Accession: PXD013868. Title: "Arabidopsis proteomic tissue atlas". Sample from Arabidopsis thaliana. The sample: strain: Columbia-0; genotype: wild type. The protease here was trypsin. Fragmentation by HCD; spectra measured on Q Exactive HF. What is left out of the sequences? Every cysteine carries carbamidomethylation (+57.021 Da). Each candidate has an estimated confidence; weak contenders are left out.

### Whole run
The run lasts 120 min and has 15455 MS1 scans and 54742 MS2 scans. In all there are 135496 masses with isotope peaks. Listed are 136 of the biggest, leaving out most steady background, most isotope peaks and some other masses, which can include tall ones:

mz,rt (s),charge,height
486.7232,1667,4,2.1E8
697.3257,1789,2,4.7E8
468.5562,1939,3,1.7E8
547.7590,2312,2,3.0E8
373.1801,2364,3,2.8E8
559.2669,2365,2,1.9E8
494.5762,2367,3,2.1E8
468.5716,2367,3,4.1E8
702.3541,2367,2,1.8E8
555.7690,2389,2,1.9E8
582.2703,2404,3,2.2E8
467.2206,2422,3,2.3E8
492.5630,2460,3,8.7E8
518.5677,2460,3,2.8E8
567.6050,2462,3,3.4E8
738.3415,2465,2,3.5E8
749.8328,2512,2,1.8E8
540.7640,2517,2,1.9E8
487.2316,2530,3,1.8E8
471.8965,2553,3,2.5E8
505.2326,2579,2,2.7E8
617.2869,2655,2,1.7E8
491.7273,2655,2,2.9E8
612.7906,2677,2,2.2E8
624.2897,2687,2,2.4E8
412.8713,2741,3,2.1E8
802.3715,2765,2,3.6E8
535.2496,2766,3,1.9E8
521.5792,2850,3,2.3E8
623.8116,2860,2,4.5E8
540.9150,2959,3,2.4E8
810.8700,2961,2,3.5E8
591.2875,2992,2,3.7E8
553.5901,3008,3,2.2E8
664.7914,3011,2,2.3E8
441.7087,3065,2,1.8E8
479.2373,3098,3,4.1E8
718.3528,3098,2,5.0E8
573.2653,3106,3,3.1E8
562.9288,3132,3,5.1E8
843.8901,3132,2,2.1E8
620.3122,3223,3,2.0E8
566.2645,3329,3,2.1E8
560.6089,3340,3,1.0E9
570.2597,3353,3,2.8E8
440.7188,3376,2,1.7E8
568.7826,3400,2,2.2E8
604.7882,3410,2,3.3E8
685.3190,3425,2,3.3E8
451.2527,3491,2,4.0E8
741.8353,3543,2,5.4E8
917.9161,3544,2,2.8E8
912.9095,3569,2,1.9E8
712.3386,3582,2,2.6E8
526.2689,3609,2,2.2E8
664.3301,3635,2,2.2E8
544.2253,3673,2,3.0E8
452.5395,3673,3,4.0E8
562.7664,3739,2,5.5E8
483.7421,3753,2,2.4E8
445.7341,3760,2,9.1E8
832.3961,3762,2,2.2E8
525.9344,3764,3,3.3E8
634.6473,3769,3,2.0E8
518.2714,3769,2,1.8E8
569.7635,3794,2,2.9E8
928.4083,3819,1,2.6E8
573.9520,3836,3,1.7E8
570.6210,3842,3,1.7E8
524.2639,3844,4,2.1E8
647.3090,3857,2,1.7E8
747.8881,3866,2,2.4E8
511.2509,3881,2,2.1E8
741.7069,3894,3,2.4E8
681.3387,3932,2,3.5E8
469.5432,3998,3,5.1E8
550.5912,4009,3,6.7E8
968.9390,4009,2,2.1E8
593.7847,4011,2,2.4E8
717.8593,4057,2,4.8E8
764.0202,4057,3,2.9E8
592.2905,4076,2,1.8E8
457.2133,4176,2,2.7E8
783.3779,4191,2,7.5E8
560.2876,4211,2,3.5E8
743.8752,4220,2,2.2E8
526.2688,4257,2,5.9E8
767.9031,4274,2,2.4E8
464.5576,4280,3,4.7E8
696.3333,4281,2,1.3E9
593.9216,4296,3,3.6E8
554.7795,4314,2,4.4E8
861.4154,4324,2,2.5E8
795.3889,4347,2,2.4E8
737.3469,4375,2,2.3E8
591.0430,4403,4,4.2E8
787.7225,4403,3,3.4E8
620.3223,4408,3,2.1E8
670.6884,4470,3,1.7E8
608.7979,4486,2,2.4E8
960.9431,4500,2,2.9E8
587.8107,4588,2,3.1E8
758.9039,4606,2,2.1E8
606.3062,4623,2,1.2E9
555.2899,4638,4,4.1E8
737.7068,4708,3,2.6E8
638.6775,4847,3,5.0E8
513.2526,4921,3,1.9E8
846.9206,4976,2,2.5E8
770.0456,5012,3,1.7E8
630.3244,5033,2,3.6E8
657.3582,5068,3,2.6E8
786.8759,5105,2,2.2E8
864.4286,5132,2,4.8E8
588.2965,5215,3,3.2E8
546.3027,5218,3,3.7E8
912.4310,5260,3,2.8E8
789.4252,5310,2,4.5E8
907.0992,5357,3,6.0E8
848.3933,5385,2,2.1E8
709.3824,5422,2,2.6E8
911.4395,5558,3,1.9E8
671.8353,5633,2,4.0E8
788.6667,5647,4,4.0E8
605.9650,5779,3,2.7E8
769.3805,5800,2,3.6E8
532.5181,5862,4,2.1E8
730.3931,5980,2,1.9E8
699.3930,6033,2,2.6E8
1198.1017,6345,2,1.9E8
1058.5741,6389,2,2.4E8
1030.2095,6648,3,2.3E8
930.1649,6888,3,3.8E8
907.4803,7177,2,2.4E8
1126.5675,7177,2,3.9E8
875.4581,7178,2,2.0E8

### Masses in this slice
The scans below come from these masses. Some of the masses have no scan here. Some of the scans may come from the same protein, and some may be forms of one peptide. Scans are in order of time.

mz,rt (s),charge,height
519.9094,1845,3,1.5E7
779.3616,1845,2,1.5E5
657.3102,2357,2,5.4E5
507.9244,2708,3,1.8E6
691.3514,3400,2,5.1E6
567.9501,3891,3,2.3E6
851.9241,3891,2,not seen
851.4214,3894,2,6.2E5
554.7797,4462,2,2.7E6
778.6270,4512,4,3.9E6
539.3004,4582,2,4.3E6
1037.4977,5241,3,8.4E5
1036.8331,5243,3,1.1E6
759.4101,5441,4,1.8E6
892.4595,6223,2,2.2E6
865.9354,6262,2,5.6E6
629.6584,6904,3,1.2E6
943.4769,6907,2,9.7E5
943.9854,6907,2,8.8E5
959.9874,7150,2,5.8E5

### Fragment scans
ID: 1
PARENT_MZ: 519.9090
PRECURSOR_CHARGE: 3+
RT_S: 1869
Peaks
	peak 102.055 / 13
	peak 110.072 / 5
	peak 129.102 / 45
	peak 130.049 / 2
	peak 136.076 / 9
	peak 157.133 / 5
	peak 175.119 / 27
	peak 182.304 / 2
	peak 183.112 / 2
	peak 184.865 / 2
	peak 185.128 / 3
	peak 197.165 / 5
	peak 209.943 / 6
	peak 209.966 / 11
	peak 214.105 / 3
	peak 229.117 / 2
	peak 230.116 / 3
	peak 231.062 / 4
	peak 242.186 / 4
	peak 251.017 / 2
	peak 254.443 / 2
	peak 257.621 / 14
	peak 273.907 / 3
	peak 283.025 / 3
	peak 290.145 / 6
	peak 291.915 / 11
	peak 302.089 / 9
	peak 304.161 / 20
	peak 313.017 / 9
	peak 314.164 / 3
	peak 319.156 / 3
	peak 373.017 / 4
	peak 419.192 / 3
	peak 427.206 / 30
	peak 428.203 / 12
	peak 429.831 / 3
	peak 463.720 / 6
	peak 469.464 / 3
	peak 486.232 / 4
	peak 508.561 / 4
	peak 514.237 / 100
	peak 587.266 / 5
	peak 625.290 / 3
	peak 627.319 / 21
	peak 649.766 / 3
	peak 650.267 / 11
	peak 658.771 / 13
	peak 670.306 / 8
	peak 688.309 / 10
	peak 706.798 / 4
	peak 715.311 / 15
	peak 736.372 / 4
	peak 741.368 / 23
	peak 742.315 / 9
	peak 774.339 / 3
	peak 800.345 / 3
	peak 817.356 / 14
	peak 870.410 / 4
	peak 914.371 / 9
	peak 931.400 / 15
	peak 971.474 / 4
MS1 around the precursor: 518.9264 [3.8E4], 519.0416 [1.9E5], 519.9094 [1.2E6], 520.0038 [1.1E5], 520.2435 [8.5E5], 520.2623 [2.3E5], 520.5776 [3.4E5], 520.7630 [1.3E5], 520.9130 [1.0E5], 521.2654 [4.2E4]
Peaks accounted for: 175.119 -> y1 +R; 290.145 -> y2 +D; 427.206 -> y3 +H; 214.105 -> y3^2+; 514.237 -> y4 +S; 257.621 -> y4^2+; 627.319 -> y5 +L; 314.164 -> y5^2+; 741.368 -> y6 +N; 870.410 -> y7 +E; 486.232 -> y8^2+ +T; 658.771 -> y11^2+ +DDD; 715.311 -> y12^2+ +L; 242.186 -> b2 +KL; 587.266 -> b5 +DDD; 688.309 -> b6 +T; 817.356 -> b7 +E; 931.400 -> b8 +N; 649.766 -> y11-H2O^2+; 650.267 -> y11-NH3^2+; 706.798 -> y12-NH3^2+; 670.306 -> b6-H2O; 914.371 -> b8-NH3; 229.117 -> internal LD; 231.062 -> internal DD; 102.055 -> immonium E; 110.072 -> immonium H
Likeliest peptide: KLDDDTENLSHDR
Estimated confidence: very strong, 99%

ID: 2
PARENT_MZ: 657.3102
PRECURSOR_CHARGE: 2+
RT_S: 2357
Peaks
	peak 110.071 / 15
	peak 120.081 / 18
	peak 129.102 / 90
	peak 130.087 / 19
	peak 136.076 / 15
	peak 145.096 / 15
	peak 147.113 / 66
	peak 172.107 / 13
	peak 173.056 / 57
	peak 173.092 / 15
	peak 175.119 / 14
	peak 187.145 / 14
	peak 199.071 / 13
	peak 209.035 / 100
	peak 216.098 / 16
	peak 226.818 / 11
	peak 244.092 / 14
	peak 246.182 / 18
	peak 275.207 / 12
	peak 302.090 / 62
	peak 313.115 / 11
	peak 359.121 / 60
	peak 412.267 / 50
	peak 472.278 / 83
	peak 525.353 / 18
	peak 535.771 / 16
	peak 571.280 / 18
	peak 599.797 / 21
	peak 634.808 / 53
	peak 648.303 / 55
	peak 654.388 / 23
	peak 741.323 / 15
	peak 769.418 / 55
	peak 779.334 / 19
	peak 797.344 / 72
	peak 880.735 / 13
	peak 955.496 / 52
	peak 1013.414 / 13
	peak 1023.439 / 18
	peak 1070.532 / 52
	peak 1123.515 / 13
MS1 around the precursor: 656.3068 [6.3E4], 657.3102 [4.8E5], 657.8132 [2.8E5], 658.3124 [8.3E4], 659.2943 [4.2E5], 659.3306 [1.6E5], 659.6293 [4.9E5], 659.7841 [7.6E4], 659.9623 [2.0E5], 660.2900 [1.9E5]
Peaks accounted for: 147.113 -> y1 +K; 769.418 -> y6; 955.496 -> y7 +W; 1070.532 -> y8 +D; 535.771 -> y8^2+; 244.092 -> b2 +EN; 359.121 -> b3 +D; 129.102 -> y1-H2O; 130.087 -> y1-NH3; 216.098 -> a2; 648.303 -> precursor-H2O^2+; 120.081 -> immonium F
Likeliest peptide: ENDWFFQSIK
Estimated confidence: weak, 55%

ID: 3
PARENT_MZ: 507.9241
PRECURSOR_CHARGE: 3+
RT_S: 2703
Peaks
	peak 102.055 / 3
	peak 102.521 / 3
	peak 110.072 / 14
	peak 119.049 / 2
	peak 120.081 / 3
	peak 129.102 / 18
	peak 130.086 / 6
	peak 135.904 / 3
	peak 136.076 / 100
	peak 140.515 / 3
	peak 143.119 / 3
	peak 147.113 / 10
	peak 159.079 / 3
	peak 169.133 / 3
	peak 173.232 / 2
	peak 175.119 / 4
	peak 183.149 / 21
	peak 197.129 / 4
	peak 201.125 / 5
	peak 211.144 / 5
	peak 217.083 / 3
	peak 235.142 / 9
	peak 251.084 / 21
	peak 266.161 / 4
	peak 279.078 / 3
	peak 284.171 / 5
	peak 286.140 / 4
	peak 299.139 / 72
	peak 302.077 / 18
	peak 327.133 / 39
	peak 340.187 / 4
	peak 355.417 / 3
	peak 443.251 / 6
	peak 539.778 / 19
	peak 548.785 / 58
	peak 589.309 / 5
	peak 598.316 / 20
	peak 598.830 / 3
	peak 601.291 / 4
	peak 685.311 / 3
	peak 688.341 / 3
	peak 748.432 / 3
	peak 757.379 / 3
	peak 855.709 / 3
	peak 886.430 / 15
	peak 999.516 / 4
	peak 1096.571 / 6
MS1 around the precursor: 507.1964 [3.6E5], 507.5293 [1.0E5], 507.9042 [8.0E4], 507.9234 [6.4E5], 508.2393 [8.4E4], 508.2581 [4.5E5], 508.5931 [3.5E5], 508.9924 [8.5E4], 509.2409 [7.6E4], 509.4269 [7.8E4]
Peaks accounted for: 147.113 -> y1 +K; 284.171 -> y2 +H; 757.379 -> y6; 886.430 -> y7 +E; 999.516 -> y8 +L; 1096.571 -> y9 +P; 548.785 -> y9^2+; 598.316 -> y10^2+ +V; 327.133 -> b2 +YY; 688.341 -> b11^2+; 129.102 -> y1-H2O; 130.086 -> y1-NH3; 266.161 -> y2-H2O; 539.778 -> y9-H2O^2+; 589.309 -> y10-H2O^2+; 299.139 -> a2; 169.133 -> internal VP-CO; 183.149 -> internal PL-CO; 197.129 -> internal VP; 211.144 -> internal PL; 217.083 -> internal ES; 340.187 -> internal PLE; 102.055 -> immonium E; 110.072 -> immonium H; 136.076 -> immonium Y
Likeliest peptide: YYVPLEESEKHK
Estimated confidence: very strong, 99%

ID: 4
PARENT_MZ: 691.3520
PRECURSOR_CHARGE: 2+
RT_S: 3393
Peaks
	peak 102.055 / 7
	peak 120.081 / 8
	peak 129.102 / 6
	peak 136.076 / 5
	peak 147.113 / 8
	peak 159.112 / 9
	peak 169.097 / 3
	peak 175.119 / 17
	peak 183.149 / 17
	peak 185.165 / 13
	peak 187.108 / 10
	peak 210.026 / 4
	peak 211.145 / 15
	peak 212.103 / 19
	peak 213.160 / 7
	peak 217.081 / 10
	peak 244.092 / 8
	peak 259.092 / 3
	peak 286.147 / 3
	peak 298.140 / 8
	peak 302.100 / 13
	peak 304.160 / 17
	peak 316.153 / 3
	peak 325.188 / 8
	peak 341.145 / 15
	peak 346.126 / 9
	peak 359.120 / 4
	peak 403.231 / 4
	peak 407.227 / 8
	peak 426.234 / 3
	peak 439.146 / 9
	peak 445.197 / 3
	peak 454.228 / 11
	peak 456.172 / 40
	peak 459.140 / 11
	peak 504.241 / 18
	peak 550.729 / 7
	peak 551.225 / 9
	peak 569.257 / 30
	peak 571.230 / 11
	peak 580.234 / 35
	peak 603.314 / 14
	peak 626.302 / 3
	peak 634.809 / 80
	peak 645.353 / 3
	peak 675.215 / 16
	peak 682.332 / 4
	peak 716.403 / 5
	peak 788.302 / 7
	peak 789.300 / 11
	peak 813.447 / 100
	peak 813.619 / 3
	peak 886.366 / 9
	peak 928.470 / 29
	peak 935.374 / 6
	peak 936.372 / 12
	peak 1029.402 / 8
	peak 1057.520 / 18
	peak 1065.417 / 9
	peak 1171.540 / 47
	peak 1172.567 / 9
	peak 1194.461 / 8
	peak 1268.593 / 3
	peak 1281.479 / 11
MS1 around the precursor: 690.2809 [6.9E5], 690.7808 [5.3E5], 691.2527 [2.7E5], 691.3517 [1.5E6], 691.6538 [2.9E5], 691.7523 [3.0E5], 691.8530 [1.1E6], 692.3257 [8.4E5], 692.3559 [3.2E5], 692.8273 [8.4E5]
Peaks accounted for: 175.119 -> y1 +R; 304.160 -> y2 +E; 504.241 -> y4 +AE; 603.314 -> y5 +V; 716.403 -> y6 +I; 813.447 -> y7 +P; 407.227 -> y7^2+; 928.470 -> y8 +D; 1057.520 -> y9 +E; 1171.540 -> y10 +N; 1268.593 -> y11 +P; 634.809 -> y11^2+; 211.145 -> b2 +LP; 325.188 -> b3 +N; 454.228 -> b4 +E; 569.257 -> b5 +D; 286.147 -> y2-H2O; 626.302 -> y11-NH3^2+; 183.149 -> a2; 426.234 -> a4; 185.165 -> internal IV-CO; 212.103 -> internal PN; 213.160 -> internal IV; 244.092 -> internal NE; 259.092 -> internal EE; 341.145 -> internal PNE; 359.120 -> internal NED; 456.172 -> internal PNED; 102.055 -> immonium E
Likeliest peptide: LPNEDPIVAEER
Estimated confidence: very strong, 99%

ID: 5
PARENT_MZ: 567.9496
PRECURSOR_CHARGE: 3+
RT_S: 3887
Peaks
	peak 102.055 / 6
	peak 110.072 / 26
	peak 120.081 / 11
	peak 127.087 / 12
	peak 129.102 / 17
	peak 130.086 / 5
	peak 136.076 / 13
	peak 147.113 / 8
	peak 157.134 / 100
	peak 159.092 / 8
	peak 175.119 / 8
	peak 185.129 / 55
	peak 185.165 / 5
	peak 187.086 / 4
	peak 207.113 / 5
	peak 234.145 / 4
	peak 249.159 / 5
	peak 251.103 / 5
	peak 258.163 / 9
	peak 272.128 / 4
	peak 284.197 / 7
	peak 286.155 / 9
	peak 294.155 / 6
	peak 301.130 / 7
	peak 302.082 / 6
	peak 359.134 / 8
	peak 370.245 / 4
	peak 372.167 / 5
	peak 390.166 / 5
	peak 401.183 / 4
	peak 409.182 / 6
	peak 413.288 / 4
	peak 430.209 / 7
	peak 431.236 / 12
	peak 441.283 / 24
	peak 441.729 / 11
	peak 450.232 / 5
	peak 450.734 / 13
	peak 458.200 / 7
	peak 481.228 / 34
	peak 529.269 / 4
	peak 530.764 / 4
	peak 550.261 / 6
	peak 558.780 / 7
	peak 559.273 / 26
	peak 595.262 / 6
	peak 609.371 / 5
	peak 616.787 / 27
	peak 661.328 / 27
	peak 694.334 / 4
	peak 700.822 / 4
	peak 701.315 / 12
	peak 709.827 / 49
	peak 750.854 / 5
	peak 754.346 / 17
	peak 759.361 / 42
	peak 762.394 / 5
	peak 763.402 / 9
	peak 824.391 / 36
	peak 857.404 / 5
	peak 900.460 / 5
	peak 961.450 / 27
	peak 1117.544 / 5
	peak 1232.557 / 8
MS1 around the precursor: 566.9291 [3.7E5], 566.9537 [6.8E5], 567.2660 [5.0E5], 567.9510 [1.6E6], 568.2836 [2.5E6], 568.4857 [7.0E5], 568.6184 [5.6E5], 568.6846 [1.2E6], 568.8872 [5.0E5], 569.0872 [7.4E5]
Peaks accounted for: 175.119 -> y1 +R; 431.236 -> y4 +AAN; 661.328 -> y6 +TE; 824.391 -> y7 +Y; 961.450 -> y8 +H; 481.228 -> y8^2+; 530.764 -> y9^2+ +V; 1117.544 -> y10 +G; 559.273 -> y10^2+; 1232.557 -> y11 +D; 616.787 -> y11^2+; 709.827 -> y12^2+ +W; 759.361 -> y13^2+ +V; 185.129 -> b2 +AI; 284.197 -> b3 +V; 272.128 -> y5-NH3^2+; 700.822 -> y12-H2O^2+; 701.315 -> y12-NH3^2+; 750.854 -> y13-NH3^2+; 157.134 -> a2; 258.163 -> internal VW-CO; 286.155 -> internal VW; 294.155 -> internal GVH; 301.130 -> internal HY; 359.134 -> internal WDG; 401.183 -> internal VWD; 409.182 -> internal DGVH; 102.055 -> immonium E; 110.072 -> immonium H; 136.076 -> immonium Y; 159.092 -> immonium W
Likeliest peptide: AIVWDGVHYTEAANR
Estimated confidence: very strong, 99%

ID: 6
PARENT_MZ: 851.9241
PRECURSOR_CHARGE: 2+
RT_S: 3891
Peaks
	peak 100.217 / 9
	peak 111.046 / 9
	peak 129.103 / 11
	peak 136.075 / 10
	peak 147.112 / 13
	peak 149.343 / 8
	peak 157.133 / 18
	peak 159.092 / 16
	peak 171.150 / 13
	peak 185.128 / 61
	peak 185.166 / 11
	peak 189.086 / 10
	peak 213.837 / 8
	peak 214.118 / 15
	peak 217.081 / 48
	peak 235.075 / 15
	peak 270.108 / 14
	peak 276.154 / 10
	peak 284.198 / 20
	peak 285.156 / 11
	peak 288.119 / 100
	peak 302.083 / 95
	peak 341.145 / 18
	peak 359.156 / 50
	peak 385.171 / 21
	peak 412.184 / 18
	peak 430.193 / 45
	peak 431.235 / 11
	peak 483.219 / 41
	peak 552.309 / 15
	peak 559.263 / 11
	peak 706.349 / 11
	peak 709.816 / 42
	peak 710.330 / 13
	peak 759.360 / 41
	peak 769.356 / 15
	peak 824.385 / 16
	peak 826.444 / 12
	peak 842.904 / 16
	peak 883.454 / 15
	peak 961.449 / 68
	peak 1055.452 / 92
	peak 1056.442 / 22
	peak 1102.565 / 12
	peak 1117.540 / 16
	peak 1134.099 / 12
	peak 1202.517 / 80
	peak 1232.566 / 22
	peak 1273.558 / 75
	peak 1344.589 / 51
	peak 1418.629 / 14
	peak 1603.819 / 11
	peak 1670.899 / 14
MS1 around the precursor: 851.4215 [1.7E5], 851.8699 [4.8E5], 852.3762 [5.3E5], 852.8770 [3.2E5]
Peaks accounted for: 431.235 -> y4; 824.385 -> y7 +YTE; 961.449 -> y8 +H; 1117.540 -> y10 +GV; 559.263 -> y10^2+; 1232.566 -> y11 +D; 1418.629 -> y12 +W; 709.816 -> y12^2+; 759.360 -> y13^2+ +V; 185.128 -> b2 +AI; 284.198 -> b3 +V; 157.133 -> a2; 842.904 -> precursor-NH3^2+; 136.075 -> immonium Y; 159.092 -> immonium W
Likeliest peptide: AIVWDGVHYTEAANR picked at isotope +1
Estimated confidence: very strong, 99%

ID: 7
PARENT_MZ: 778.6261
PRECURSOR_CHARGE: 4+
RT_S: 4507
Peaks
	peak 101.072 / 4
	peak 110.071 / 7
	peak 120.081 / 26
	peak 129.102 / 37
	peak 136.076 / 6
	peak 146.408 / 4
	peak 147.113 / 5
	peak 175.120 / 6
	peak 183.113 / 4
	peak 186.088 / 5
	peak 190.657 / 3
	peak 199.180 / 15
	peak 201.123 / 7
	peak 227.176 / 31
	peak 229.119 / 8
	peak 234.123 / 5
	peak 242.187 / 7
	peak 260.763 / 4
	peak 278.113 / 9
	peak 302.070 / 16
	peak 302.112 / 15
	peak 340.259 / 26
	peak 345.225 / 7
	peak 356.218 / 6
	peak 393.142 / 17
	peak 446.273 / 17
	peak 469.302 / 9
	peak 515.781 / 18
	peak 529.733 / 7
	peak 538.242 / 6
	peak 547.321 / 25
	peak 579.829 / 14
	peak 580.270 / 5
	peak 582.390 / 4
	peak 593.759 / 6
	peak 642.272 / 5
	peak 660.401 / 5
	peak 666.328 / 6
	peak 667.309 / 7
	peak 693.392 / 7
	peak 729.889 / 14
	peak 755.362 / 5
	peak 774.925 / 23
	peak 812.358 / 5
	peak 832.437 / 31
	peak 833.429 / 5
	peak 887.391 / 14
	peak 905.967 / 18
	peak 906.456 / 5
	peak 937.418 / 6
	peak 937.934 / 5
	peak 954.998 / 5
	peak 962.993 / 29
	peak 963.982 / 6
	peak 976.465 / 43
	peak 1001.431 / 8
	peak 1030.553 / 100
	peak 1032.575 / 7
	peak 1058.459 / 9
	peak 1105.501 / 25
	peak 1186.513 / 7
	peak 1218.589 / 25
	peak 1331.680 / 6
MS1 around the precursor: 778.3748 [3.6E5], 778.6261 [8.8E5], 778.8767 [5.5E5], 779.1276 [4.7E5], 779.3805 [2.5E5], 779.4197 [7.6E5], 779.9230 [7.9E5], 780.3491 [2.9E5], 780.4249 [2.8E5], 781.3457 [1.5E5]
Peaks accounted for: 175.120 -> y1 +R; 345.225 -> y3 +LG; 446.273 -> y4 +T; 547.321 -> y5 +T; 660.401 -> y6 +I; 1030.553 -> y10; 515.781 -> y10^2+; 579.829 -> y11^2+ +K; 693.392 -> y13^2+ +NL; 774.925 -> y14^2+ +Y; 832.437 -> y15^2+ +D; 905.967 -> y16^2+ +F; 962.993 -> y17^2+ +N; 229.119 -> b2 +ID; 580.270 -> b5 +DVH; 667.309 -> b6 +S; 887.391 -> b8 +YG; 1001.431 -> b9 +N; 1058.459 -> b10 +G; 529.733 -> b10^2+; 1186.513 -> b11 +Q; 593.759 -> b11^2+; 812.358 -> b7-H2O; 642.272 -> b12-NH3^2+; 201.123 -> a2; 186.088 -> internal GQ; 242.187 -> internal LK; 278.113 -> internal YN; 393.142 -> internal DYN; 101.072 -> immonium Q; 110.071 -> immonium H; 120.081 -> immonium F; 136.076 -> immonium Y
Likeliest peptide: IDDVHSYGNGQNFDYNLKPGTDITTLGR picked at isotope +1
Estimated confidence: very strong, 99%

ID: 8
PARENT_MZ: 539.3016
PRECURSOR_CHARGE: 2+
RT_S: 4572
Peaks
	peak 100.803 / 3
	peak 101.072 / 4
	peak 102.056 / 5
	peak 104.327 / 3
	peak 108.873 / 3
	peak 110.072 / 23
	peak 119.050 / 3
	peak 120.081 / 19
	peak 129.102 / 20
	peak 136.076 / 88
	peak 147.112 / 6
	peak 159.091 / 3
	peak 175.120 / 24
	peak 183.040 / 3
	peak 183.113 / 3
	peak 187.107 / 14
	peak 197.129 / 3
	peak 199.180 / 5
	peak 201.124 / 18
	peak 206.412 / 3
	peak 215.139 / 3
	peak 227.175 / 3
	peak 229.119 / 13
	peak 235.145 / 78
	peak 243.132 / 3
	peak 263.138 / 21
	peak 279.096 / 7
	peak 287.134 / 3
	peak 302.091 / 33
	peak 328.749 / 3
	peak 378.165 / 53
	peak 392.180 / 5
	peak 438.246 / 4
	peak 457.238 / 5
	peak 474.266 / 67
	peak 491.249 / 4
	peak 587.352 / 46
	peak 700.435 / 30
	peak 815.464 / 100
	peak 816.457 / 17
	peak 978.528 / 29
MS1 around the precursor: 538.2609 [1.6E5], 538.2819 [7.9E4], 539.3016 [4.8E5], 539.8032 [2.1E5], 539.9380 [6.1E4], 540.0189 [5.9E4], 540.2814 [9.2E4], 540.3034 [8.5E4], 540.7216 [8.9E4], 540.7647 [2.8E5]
Peaks accounted for: 175.120 -> y1 +R; 474.266 -> y4 +GIE; 587.352 -> y5 +I; 700.435 -> y6 +L; 815.464 -> y7 +D; 978.528 -> y8 +Y; 263.138 -> b2 +VY; 378.165 -> b3 +D; 491.249 -> b4 +L; 287.134 -> y2-NH3; 457.238 -> y4-NH3; 235.145 -> a2; 199.180 -> internal LI-CO; 201.124 -> internal DL-CO; 215.139 -> internal IE-CO; 227.175 -> internal LI; 229.119 -> internal DL; 243.132 -> internal IE; 279.096 -> internal YD; 392.180 -> internal YDL; 102.056 -> immonium E; 136.076 -> immonium Y
Likeliest peptide: VYDLIGIER
Estimated confidence: very strong, 99%

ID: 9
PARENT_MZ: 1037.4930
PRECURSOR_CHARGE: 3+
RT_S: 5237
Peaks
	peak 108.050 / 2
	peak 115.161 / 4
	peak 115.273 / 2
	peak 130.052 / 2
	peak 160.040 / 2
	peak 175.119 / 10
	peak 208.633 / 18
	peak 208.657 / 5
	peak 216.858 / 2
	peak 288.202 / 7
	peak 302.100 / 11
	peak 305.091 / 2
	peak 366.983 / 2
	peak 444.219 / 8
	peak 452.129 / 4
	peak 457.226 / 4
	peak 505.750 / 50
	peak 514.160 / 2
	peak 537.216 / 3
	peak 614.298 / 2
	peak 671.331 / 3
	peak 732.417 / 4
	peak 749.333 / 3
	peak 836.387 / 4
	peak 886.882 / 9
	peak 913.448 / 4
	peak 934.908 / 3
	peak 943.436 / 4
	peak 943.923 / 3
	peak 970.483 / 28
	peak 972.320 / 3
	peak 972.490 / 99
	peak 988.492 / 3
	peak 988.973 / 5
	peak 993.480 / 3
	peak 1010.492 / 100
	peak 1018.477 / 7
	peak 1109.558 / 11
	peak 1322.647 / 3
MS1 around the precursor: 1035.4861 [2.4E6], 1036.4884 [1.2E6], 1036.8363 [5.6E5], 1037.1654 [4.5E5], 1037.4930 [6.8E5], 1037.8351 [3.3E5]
Peaks accounted for: 175.119 -> y1 +R; 444.219 -> y4 +PGD; 913.448 -> y9; 457.226 -> y9^2+; 1010.492 -> y10 +P; 505.750 -> y10^2+; 1109.558 -> y11 +V; 972.490 -> y18^2+; 305.091 -> b3 +SCG; 452.129 -> b4 +M(+15.99); 749.333 -> b7 +LLA; 886.882 -> b17^2+; 943.436 -> b18^2+ +L; 614.298 -> b6-CH4SO; 934.908 -> b18-NH3^2+
Likeliest peptide: SCGM(+15.99)LLAASDAAHENVELLVPPEGSVPGDR picked at isotope +3
Estimated confidence: moderate, 70%
Also possible: SCGM(+15.99)LLAASDAAHEN(+0.98)VELLVPPEGSVPGDR picked at isotope +2 - very weak, 15%
Either deamidation, or the instrument picked a heavier isotope.

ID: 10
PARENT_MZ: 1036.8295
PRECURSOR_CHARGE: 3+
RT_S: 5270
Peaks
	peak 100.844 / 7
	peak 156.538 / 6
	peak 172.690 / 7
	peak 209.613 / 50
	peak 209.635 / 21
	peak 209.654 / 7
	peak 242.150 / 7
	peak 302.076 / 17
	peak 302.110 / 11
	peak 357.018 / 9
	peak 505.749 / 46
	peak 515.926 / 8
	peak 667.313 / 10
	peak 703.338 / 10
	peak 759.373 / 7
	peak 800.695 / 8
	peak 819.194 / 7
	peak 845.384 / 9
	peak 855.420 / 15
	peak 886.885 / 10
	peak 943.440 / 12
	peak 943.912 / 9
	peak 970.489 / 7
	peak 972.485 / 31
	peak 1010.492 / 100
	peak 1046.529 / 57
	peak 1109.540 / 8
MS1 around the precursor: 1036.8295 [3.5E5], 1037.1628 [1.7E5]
Peaks accounted for: 1010.492 -> y10; 505.749 -> y10^2+; 1109.540 -> y11 +V; 972.485 -> y18^2+; 886.885 -> b17^2+; 943.440 -> b18^2+ +L
Likeliest peptide: SCGM(+15.99)LLAASDAAHENVELLVPPEGSVPGDR picked at isotope +1
Estimated confidence: weak, 60%

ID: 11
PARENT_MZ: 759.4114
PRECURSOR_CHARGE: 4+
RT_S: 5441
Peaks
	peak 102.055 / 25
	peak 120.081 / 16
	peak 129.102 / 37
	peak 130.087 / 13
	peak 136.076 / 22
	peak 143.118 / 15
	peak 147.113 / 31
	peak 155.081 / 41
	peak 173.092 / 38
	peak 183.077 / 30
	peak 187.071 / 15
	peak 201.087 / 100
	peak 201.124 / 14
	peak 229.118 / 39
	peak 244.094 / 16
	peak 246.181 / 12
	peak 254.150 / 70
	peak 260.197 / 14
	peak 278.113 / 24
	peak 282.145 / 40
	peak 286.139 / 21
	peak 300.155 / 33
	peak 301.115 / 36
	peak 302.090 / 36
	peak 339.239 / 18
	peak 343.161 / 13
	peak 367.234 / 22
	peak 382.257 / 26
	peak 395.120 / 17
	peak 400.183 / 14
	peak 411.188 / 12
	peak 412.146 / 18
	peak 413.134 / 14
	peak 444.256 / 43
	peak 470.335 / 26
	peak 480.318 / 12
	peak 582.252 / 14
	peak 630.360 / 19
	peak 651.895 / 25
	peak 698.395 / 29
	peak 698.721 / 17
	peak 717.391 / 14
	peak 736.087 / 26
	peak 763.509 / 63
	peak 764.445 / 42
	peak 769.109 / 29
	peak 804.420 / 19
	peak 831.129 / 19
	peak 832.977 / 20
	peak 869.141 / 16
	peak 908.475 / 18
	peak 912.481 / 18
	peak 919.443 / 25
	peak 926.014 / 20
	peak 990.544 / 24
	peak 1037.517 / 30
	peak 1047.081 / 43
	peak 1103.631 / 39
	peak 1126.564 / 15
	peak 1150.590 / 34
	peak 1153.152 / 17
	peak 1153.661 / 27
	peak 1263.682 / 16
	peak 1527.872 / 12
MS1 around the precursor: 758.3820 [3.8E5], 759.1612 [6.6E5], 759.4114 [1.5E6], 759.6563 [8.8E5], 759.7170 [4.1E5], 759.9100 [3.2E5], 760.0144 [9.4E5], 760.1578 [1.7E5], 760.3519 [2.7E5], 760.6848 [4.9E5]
Peaks accounted for: 147.113 -> y1 +K; 260.197 -> y2 +L; 470.335 -> y4 +PL; 763.509 -> y7 +PPV; 382.257 -> y7^2+; 651.895 -> y12^2+; 1527.872 -> y14 +PQ; 764.445 -> y14^2+; 832.977 -> y15^2+ +H; 926.014 -> y16^2+ +W; 990.544 -> y17^2+ +E; 1047.081 -> y18^2+ +L; 698.395 -> y18^3+; 1103.631 -> y19^2+ +L; 736.087 -> y19^3+; 1153.152 -> y20^2+ +V; 769.109 -> y20^3+; 831.129 -> y22^3+ +GE; 869.141 -> y23^3+ +N; 201.087 -> b2 +EA; 300.155 -> b3 +V; 129.102 -> y1-H2O; 130.087 -> y1-NH3; 183.077 -> b2-H2O; 282.145 -> b3-H2O; 411.188 -> b4-H2O; 582.252 -> b6-H2O; 1037.517 -> b10-NH3; 102.055 -> a1; 173.092 -> a2; 155.081 -> internal PG; 187.071 -> internal GE; 201.124 -> internal VE-CO; 229.118 -> internal VE; 244.094 -> internal EN; 286.139 -> internal GEV; 301.115 -> internal ENG; 343.161 -> internal VEN; 400.183 -> internal VENG; 1153.661 -> y20^2+ isotope
Likeliest peptide: EAVENGEVLLEWHPQPGQEKPPVPLLK picked at isotope +1
Estimated confidence: strong, 90%
Also possible: EAVEN(+0.98)GEVLLEWHPQPGQEKPPVPLLK - very weak, 5%
Either deamidation, or the instrument picked a heavier isotope.

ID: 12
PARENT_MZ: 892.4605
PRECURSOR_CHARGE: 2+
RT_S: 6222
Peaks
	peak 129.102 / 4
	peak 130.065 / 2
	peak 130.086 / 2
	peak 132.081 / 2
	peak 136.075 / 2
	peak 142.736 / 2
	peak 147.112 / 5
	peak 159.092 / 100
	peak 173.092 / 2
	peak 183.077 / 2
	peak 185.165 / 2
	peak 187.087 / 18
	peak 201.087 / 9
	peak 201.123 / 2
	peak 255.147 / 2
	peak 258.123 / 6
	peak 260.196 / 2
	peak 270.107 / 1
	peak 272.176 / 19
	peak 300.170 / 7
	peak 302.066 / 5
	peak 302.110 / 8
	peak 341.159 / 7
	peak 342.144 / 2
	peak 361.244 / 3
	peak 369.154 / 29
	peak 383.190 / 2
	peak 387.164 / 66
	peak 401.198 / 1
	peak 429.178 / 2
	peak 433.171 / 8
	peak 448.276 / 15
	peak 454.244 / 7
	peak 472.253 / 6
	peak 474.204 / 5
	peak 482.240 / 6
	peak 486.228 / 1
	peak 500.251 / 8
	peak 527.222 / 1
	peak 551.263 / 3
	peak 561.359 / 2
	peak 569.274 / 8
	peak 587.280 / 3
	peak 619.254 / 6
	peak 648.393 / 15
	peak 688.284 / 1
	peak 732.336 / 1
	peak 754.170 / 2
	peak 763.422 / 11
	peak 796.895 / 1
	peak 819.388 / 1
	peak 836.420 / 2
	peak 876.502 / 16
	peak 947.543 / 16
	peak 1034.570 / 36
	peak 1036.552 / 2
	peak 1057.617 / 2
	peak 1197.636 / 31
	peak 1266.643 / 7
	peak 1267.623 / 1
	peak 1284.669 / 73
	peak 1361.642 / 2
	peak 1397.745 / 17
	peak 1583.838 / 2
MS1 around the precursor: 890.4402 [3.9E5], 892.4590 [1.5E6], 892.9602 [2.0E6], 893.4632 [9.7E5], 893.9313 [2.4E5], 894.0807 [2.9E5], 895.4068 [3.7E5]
Peaks accounted for: 147.112 -> y1 +K; 260.196 -> y2 +L; 361.244 -> y3 +T; 448.276 -> y4 +S; 561.359 -> y5 +I; 648.393 -> y6 +S; 763.422 -> y7 +D; 876.502 -> y8 +L; 947.543 -> y9 +A; 1034.570 -> y10 +S; 1197.636 -> y11 +Y; 1284.669 -> y12 +S; 1397.745 -> y13 +I; 1583.838 -> y14 +W; 201.087 -> b2 +EA; 387.164 -> b3 +W; 500.251 -> b4 +I; 587.280 -> b5 +S; 129.102 -> y1-H2O; 130.086 -> y1-NH3; 1266.643 -> y12-H2O; 1267.623 -> y12-NH3; 183.077 -> b2-H2O; 369.154 -> b3-H2O; 482.240 -> b4-H2O; 569.274 -> b5-H2O; 732.336 -> b6-H2O; 173.092 -> a2; 472.253 -> a4; 201.123 -> internal IS; 258.123 -> internal AW; 272.176 -> internal WI-CO; 300.170 -> internal WI; 136.075 -> immonium Y; 159.092 -> immonium W
Likeliest peptide: EAWISYSALDSISTLK
Estimated confidence: very strong, 99%

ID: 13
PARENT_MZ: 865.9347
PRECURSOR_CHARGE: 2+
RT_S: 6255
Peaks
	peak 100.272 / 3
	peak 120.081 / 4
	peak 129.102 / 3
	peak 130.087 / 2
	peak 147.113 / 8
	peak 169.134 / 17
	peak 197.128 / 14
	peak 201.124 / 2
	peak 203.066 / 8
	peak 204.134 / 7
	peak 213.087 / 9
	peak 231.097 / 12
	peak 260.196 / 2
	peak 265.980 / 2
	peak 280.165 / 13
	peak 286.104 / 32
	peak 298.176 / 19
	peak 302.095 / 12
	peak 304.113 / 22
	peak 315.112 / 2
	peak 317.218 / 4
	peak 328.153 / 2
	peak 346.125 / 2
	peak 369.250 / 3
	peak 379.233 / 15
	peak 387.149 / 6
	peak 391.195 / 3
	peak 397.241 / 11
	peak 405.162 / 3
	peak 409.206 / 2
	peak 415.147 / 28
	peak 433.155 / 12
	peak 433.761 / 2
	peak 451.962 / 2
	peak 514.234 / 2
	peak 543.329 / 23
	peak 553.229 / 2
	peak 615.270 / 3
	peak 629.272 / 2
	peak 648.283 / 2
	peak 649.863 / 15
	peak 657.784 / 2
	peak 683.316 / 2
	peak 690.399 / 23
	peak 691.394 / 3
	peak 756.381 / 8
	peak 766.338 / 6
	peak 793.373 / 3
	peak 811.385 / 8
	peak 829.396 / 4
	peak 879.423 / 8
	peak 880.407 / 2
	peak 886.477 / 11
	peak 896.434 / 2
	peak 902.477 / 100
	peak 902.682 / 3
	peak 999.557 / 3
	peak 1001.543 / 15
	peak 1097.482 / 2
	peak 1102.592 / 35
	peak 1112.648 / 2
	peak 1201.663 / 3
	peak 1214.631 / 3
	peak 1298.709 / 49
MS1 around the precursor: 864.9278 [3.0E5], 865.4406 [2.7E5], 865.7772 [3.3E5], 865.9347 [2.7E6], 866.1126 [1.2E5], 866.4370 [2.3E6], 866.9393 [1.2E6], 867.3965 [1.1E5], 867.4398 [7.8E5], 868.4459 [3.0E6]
Peaks accounted for: 147.113 -> y1 +K; 260.196 -> y2 +I; 543.329 -> y4 +PW; 690.399 -> y5 +F; 902.477 -> y7 +PD; 1001.543 -> y8 +V; 1102.592 -> y9 +T; 1201.663 -> y10 +V; 1298.709 -> y11 +P; 649.863 -> y11^2+; 203.066 -> b2 +SD; 304.113 -> b3 +T; 433.155 -> b4 +E; 629.272 -> b6 +PV; 829.396 -> b8 +TV; 129.102 -> y1-H2O; 130.087 -> y1-NH3; 286.104 -> b3-H2O; 415.147 -> b4-H2O; 811.385 -> b8-H2O; 405.162 -> a4; 169.134 -> internal PV-CO; 197.128 -> internal PV; 201.124 -> internal VT; 213.087 -> internal PD; 231.097 -> internal TE; 280.165 -> internal PVT-H2O; 298.176 -> internal PVT; 328.153 -> internal TEP; 346.125 -> internal DTE; 397.241 -> internal PVTV; 120.081 -> immonium F
Likeliest peptide: SDTEPVTVPDFPWIK
Estimated confidence: very strong, 99%

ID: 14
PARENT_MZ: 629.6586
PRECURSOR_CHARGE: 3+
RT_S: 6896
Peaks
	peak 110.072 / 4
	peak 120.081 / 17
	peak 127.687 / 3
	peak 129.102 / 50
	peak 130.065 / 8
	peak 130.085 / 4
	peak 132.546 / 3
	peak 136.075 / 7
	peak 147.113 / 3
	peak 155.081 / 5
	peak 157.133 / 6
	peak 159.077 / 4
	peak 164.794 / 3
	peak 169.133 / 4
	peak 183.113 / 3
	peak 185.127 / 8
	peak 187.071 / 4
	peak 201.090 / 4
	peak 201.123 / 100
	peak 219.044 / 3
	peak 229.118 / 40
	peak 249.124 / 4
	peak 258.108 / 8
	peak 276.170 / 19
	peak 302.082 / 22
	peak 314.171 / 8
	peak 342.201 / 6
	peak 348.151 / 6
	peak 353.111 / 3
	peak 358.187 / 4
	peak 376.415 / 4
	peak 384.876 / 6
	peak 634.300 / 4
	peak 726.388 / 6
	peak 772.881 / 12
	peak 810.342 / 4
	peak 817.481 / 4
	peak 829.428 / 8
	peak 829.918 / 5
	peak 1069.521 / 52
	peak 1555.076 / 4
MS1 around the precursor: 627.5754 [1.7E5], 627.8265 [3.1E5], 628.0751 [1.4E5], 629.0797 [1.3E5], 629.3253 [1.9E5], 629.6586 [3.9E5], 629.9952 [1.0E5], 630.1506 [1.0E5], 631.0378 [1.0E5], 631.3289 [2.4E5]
Peaks accounted for: 147.113 -> y1 +K; 1069.521 -> y9; 772.881 -> y13^2+; 829.428 -> y14^2+ +L; 229.118 -> b2 +DI; 342.201 -> b3 +L; 129.102 -> y1-H2O; 130.085 -> y1-NH3; 201.123 -> a2; 157.133 -> internal LA-CO; 185.127 -> internal LA; 276.170 -> internal FK; 314.171 -> internal LAE; 120.081 -> immonium F
Likeliest peptide: DILAEFKPFFEDSSIK picked at isotope +1
Estimated confidence: strong, 85%

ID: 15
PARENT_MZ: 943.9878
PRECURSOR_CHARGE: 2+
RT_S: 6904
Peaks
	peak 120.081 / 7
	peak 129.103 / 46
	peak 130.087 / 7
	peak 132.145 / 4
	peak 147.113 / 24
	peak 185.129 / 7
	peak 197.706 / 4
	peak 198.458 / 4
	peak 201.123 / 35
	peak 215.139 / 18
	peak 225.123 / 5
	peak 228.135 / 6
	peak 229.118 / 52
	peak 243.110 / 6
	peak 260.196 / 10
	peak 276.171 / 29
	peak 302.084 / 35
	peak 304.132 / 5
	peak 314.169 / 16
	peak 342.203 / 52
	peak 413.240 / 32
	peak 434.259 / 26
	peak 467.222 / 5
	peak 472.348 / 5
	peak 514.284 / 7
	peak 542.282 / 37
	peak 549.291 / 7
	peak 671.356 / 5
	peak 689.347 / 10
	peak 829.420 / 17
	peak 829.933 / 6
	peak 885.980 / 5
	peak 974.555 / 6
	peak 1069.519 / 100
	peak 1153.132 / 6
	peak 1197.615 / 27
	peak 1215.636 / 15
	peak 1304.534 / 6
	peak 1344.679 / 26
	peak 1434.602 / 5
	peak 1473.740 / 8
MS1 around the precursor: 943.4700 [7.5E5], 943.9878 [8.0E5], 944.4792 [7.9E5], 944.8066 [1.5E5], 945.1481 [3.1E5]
Peaks accounted for: 147.113 -> y1 +K; 260.196 -> y2 +I; 434.259 -> y4 +SS; 549.291 -> y5 +D; 1069.519 -> y9; 1197.615 -> y10 +K; 1344.679 -> y11 +F; 1473.740 -> y12 +E; 829.420 -> y14^2+ +LA; 885.980 -> y15^2+ +I; 229.118 -> b2 +DI; 342.203 -> b3 +L; 413.240 -> b4 +A; 542.282 -> b5 +E; 689.347 -> b6 +F; 129.103 -> y1-H2O; 130.087 -> y1-NH3; 201.123 -> a2; 514.284 -> a5; 185.129 -> internal LA; 276.171 -> internal FK; 314.169 -> internal LAE; 120.081 -> immonium F
Likeliest peptide: DILAEFKPFFEDSSIK picked at isotope +1
Estimated confidence: very strong, 99%

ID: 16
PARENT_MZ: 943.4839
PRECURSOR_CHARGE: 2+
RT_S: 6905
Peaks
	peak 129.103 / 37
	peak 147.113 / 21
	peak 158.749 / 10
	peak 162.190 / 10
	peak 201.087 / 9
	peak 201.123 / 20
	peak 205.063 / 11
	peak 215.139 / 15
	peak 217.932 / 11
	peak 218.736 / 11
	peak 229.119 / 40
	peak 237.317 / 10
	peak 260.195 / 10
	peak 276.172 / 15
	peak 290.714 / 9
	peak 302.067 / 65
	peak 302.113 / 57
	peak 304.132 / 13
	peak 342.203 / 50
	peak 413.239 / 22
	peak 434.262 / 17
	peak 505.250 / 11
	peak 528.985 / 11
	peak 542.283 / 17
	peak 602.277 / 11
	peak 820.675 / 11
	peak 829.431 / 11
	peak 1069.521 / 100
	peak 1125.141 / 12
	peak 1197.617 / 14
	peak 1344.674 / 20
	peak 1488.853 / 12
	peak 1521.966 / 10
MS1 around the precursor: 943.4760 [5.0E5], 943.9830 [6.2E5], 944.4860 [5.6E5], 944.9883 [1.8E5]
Peaks accounted for: 147.113 -> y1 +K; 260.195 -> y2 +I; 434.262 -> y4 +SS; 1069.521 -> y9; 1197.617 -> y10 +K; 1344.674 -> y11 +F; 829.431 -> y14^2+ +LAE; 229.119 -> b2 +DI; 342.203 -> b3 +L; 413.239 -> b4 +A; 542.283 -> b5 +E; 129.103 -> y1-H2O; 201.123 -> a2; 201.087 -> internal AE; 276.172 -> internal FK
Likeliest peptide: DILAEFKPFFEDSSIK
Estimated confidence: very strong, 99%

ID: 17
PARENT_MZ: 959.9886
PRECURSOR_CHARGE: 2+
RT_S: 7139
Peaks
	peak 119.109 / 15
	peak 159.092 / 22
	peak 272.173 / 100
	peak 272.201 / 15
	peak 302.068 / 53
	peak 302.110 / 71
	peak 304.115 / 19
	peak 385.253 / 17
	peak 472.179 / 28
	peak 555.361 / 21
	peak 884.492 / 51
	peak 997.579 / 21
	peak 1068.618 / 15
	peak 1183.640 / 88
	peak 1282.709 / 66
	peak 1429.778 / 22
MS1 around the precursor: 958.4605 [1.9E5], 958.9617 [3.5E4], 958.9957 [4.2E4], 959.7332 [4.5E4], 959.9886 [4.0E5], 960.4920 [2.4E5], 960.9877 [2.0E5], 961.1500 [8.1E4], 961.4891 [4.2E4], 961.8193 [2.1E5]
Peaks accounted for: 272.173 -> y2 +PR; 385.253 -> y3 +L; 555.361 -> y5 +GL; 884.492 -> y8 +NQS; 997.579 -> y9 +L; 1068.618 -> y10 +A; 1183.640 -> y11 +D; 1282.709 -> y12 +V; 1429.778 -> y13 +F; 304.115 -> b3 +SDT; 472.179 -> b4-H2O; 159.092 -> immonium W
Likeliest peptide: SDTWFVDALNQSGLLPR
Estimated confidence: very strong, 99%

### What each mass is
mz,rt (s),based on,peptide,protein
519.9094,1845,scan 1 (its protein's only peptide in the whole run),KLDDDTENLSHDR,MBF1B (rests on one peptide)
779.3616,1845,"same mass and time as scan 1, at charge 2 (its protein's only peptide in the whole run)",KLDDDTENLSHDR,MBF1B (rests on one peptide)
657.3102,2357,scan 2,ENDWFFQSIK (uncertain),"F11A6.2, if the peptide is right"
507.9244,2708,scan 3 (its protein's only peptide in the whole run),YYVPLEESEKHK,AP17 (rests on one peptide)
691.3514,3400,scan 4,LPNEDPIVAEER,F11A6.2
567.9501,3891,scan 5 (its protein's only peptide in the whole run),AIVWDGVHYTEAANR,At3g62280 (rests on one peptide)
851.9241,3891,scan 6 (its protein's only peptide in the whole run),AIVWDGVHYTEAANR picked at isotope +1,At3g62280 (rests on one peptide)
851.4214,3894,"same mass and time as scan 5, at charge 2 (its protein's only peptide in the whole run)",AIVWDGVHYTEAANR,At3g62280 (rests on one peptide)
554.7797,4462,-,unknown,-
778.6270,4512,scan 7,IDDVHSYGNGQNFDYNLKPGTDITTLGR picked at isotope +1,POLIB
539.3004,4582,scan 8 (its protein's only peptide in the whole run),VYDLIGIER,SAC3C (rests on one peptide)
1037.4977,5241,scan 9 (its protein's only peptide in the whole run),SCGM(+15.99)LLAASDAAHENVELLVPPEGSVPGDR picked at isotope +3 (uncertain),F24G16.250 (rests on one peptide)
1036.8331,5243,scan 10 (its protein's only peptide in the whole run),SCGM(+15.99)LLAASDAAHENVELLVPPEGSVPGDR picked at isotope +1 (uncertain),"F24G16.250, if the peptide is right (rests on one peptide)"
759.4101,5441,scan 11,EAVENGEVLLEWHPQPGQEKPPVPLLK picked at isotope +1,POLIB
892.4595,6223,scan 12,EAWISYSALDSISTLK,POLIB
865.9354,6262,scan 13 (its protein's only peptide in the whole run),SDTEPVTVPDFPWIK,UGT90A1 (rests on one peptide)
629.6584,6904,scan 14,DILAEFKPFFEDSSIK picked at isotope +1,POLIB
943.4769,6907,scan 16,DILAEFKPFFEDSSIK,POLIB
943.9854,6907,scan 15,DILAEFKPFFEDSSIK picked at isotope +1,POLIB
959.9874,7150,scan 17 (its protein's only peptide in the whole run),SDTWFVDALNQSGLLPR,PB1 domain-containing protein (A0A654F9N1) (rests on one peptide)

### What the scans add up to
- Scans 7, 11, 12, 14, 15 and 16: 4 peptides of DNA polymerase I B, chloroplastic/mitochondrial (POLIB, Q84ND9). These scans cover residues 141-168, 322-337, 443-458 and 825-851 of its 1034 residues.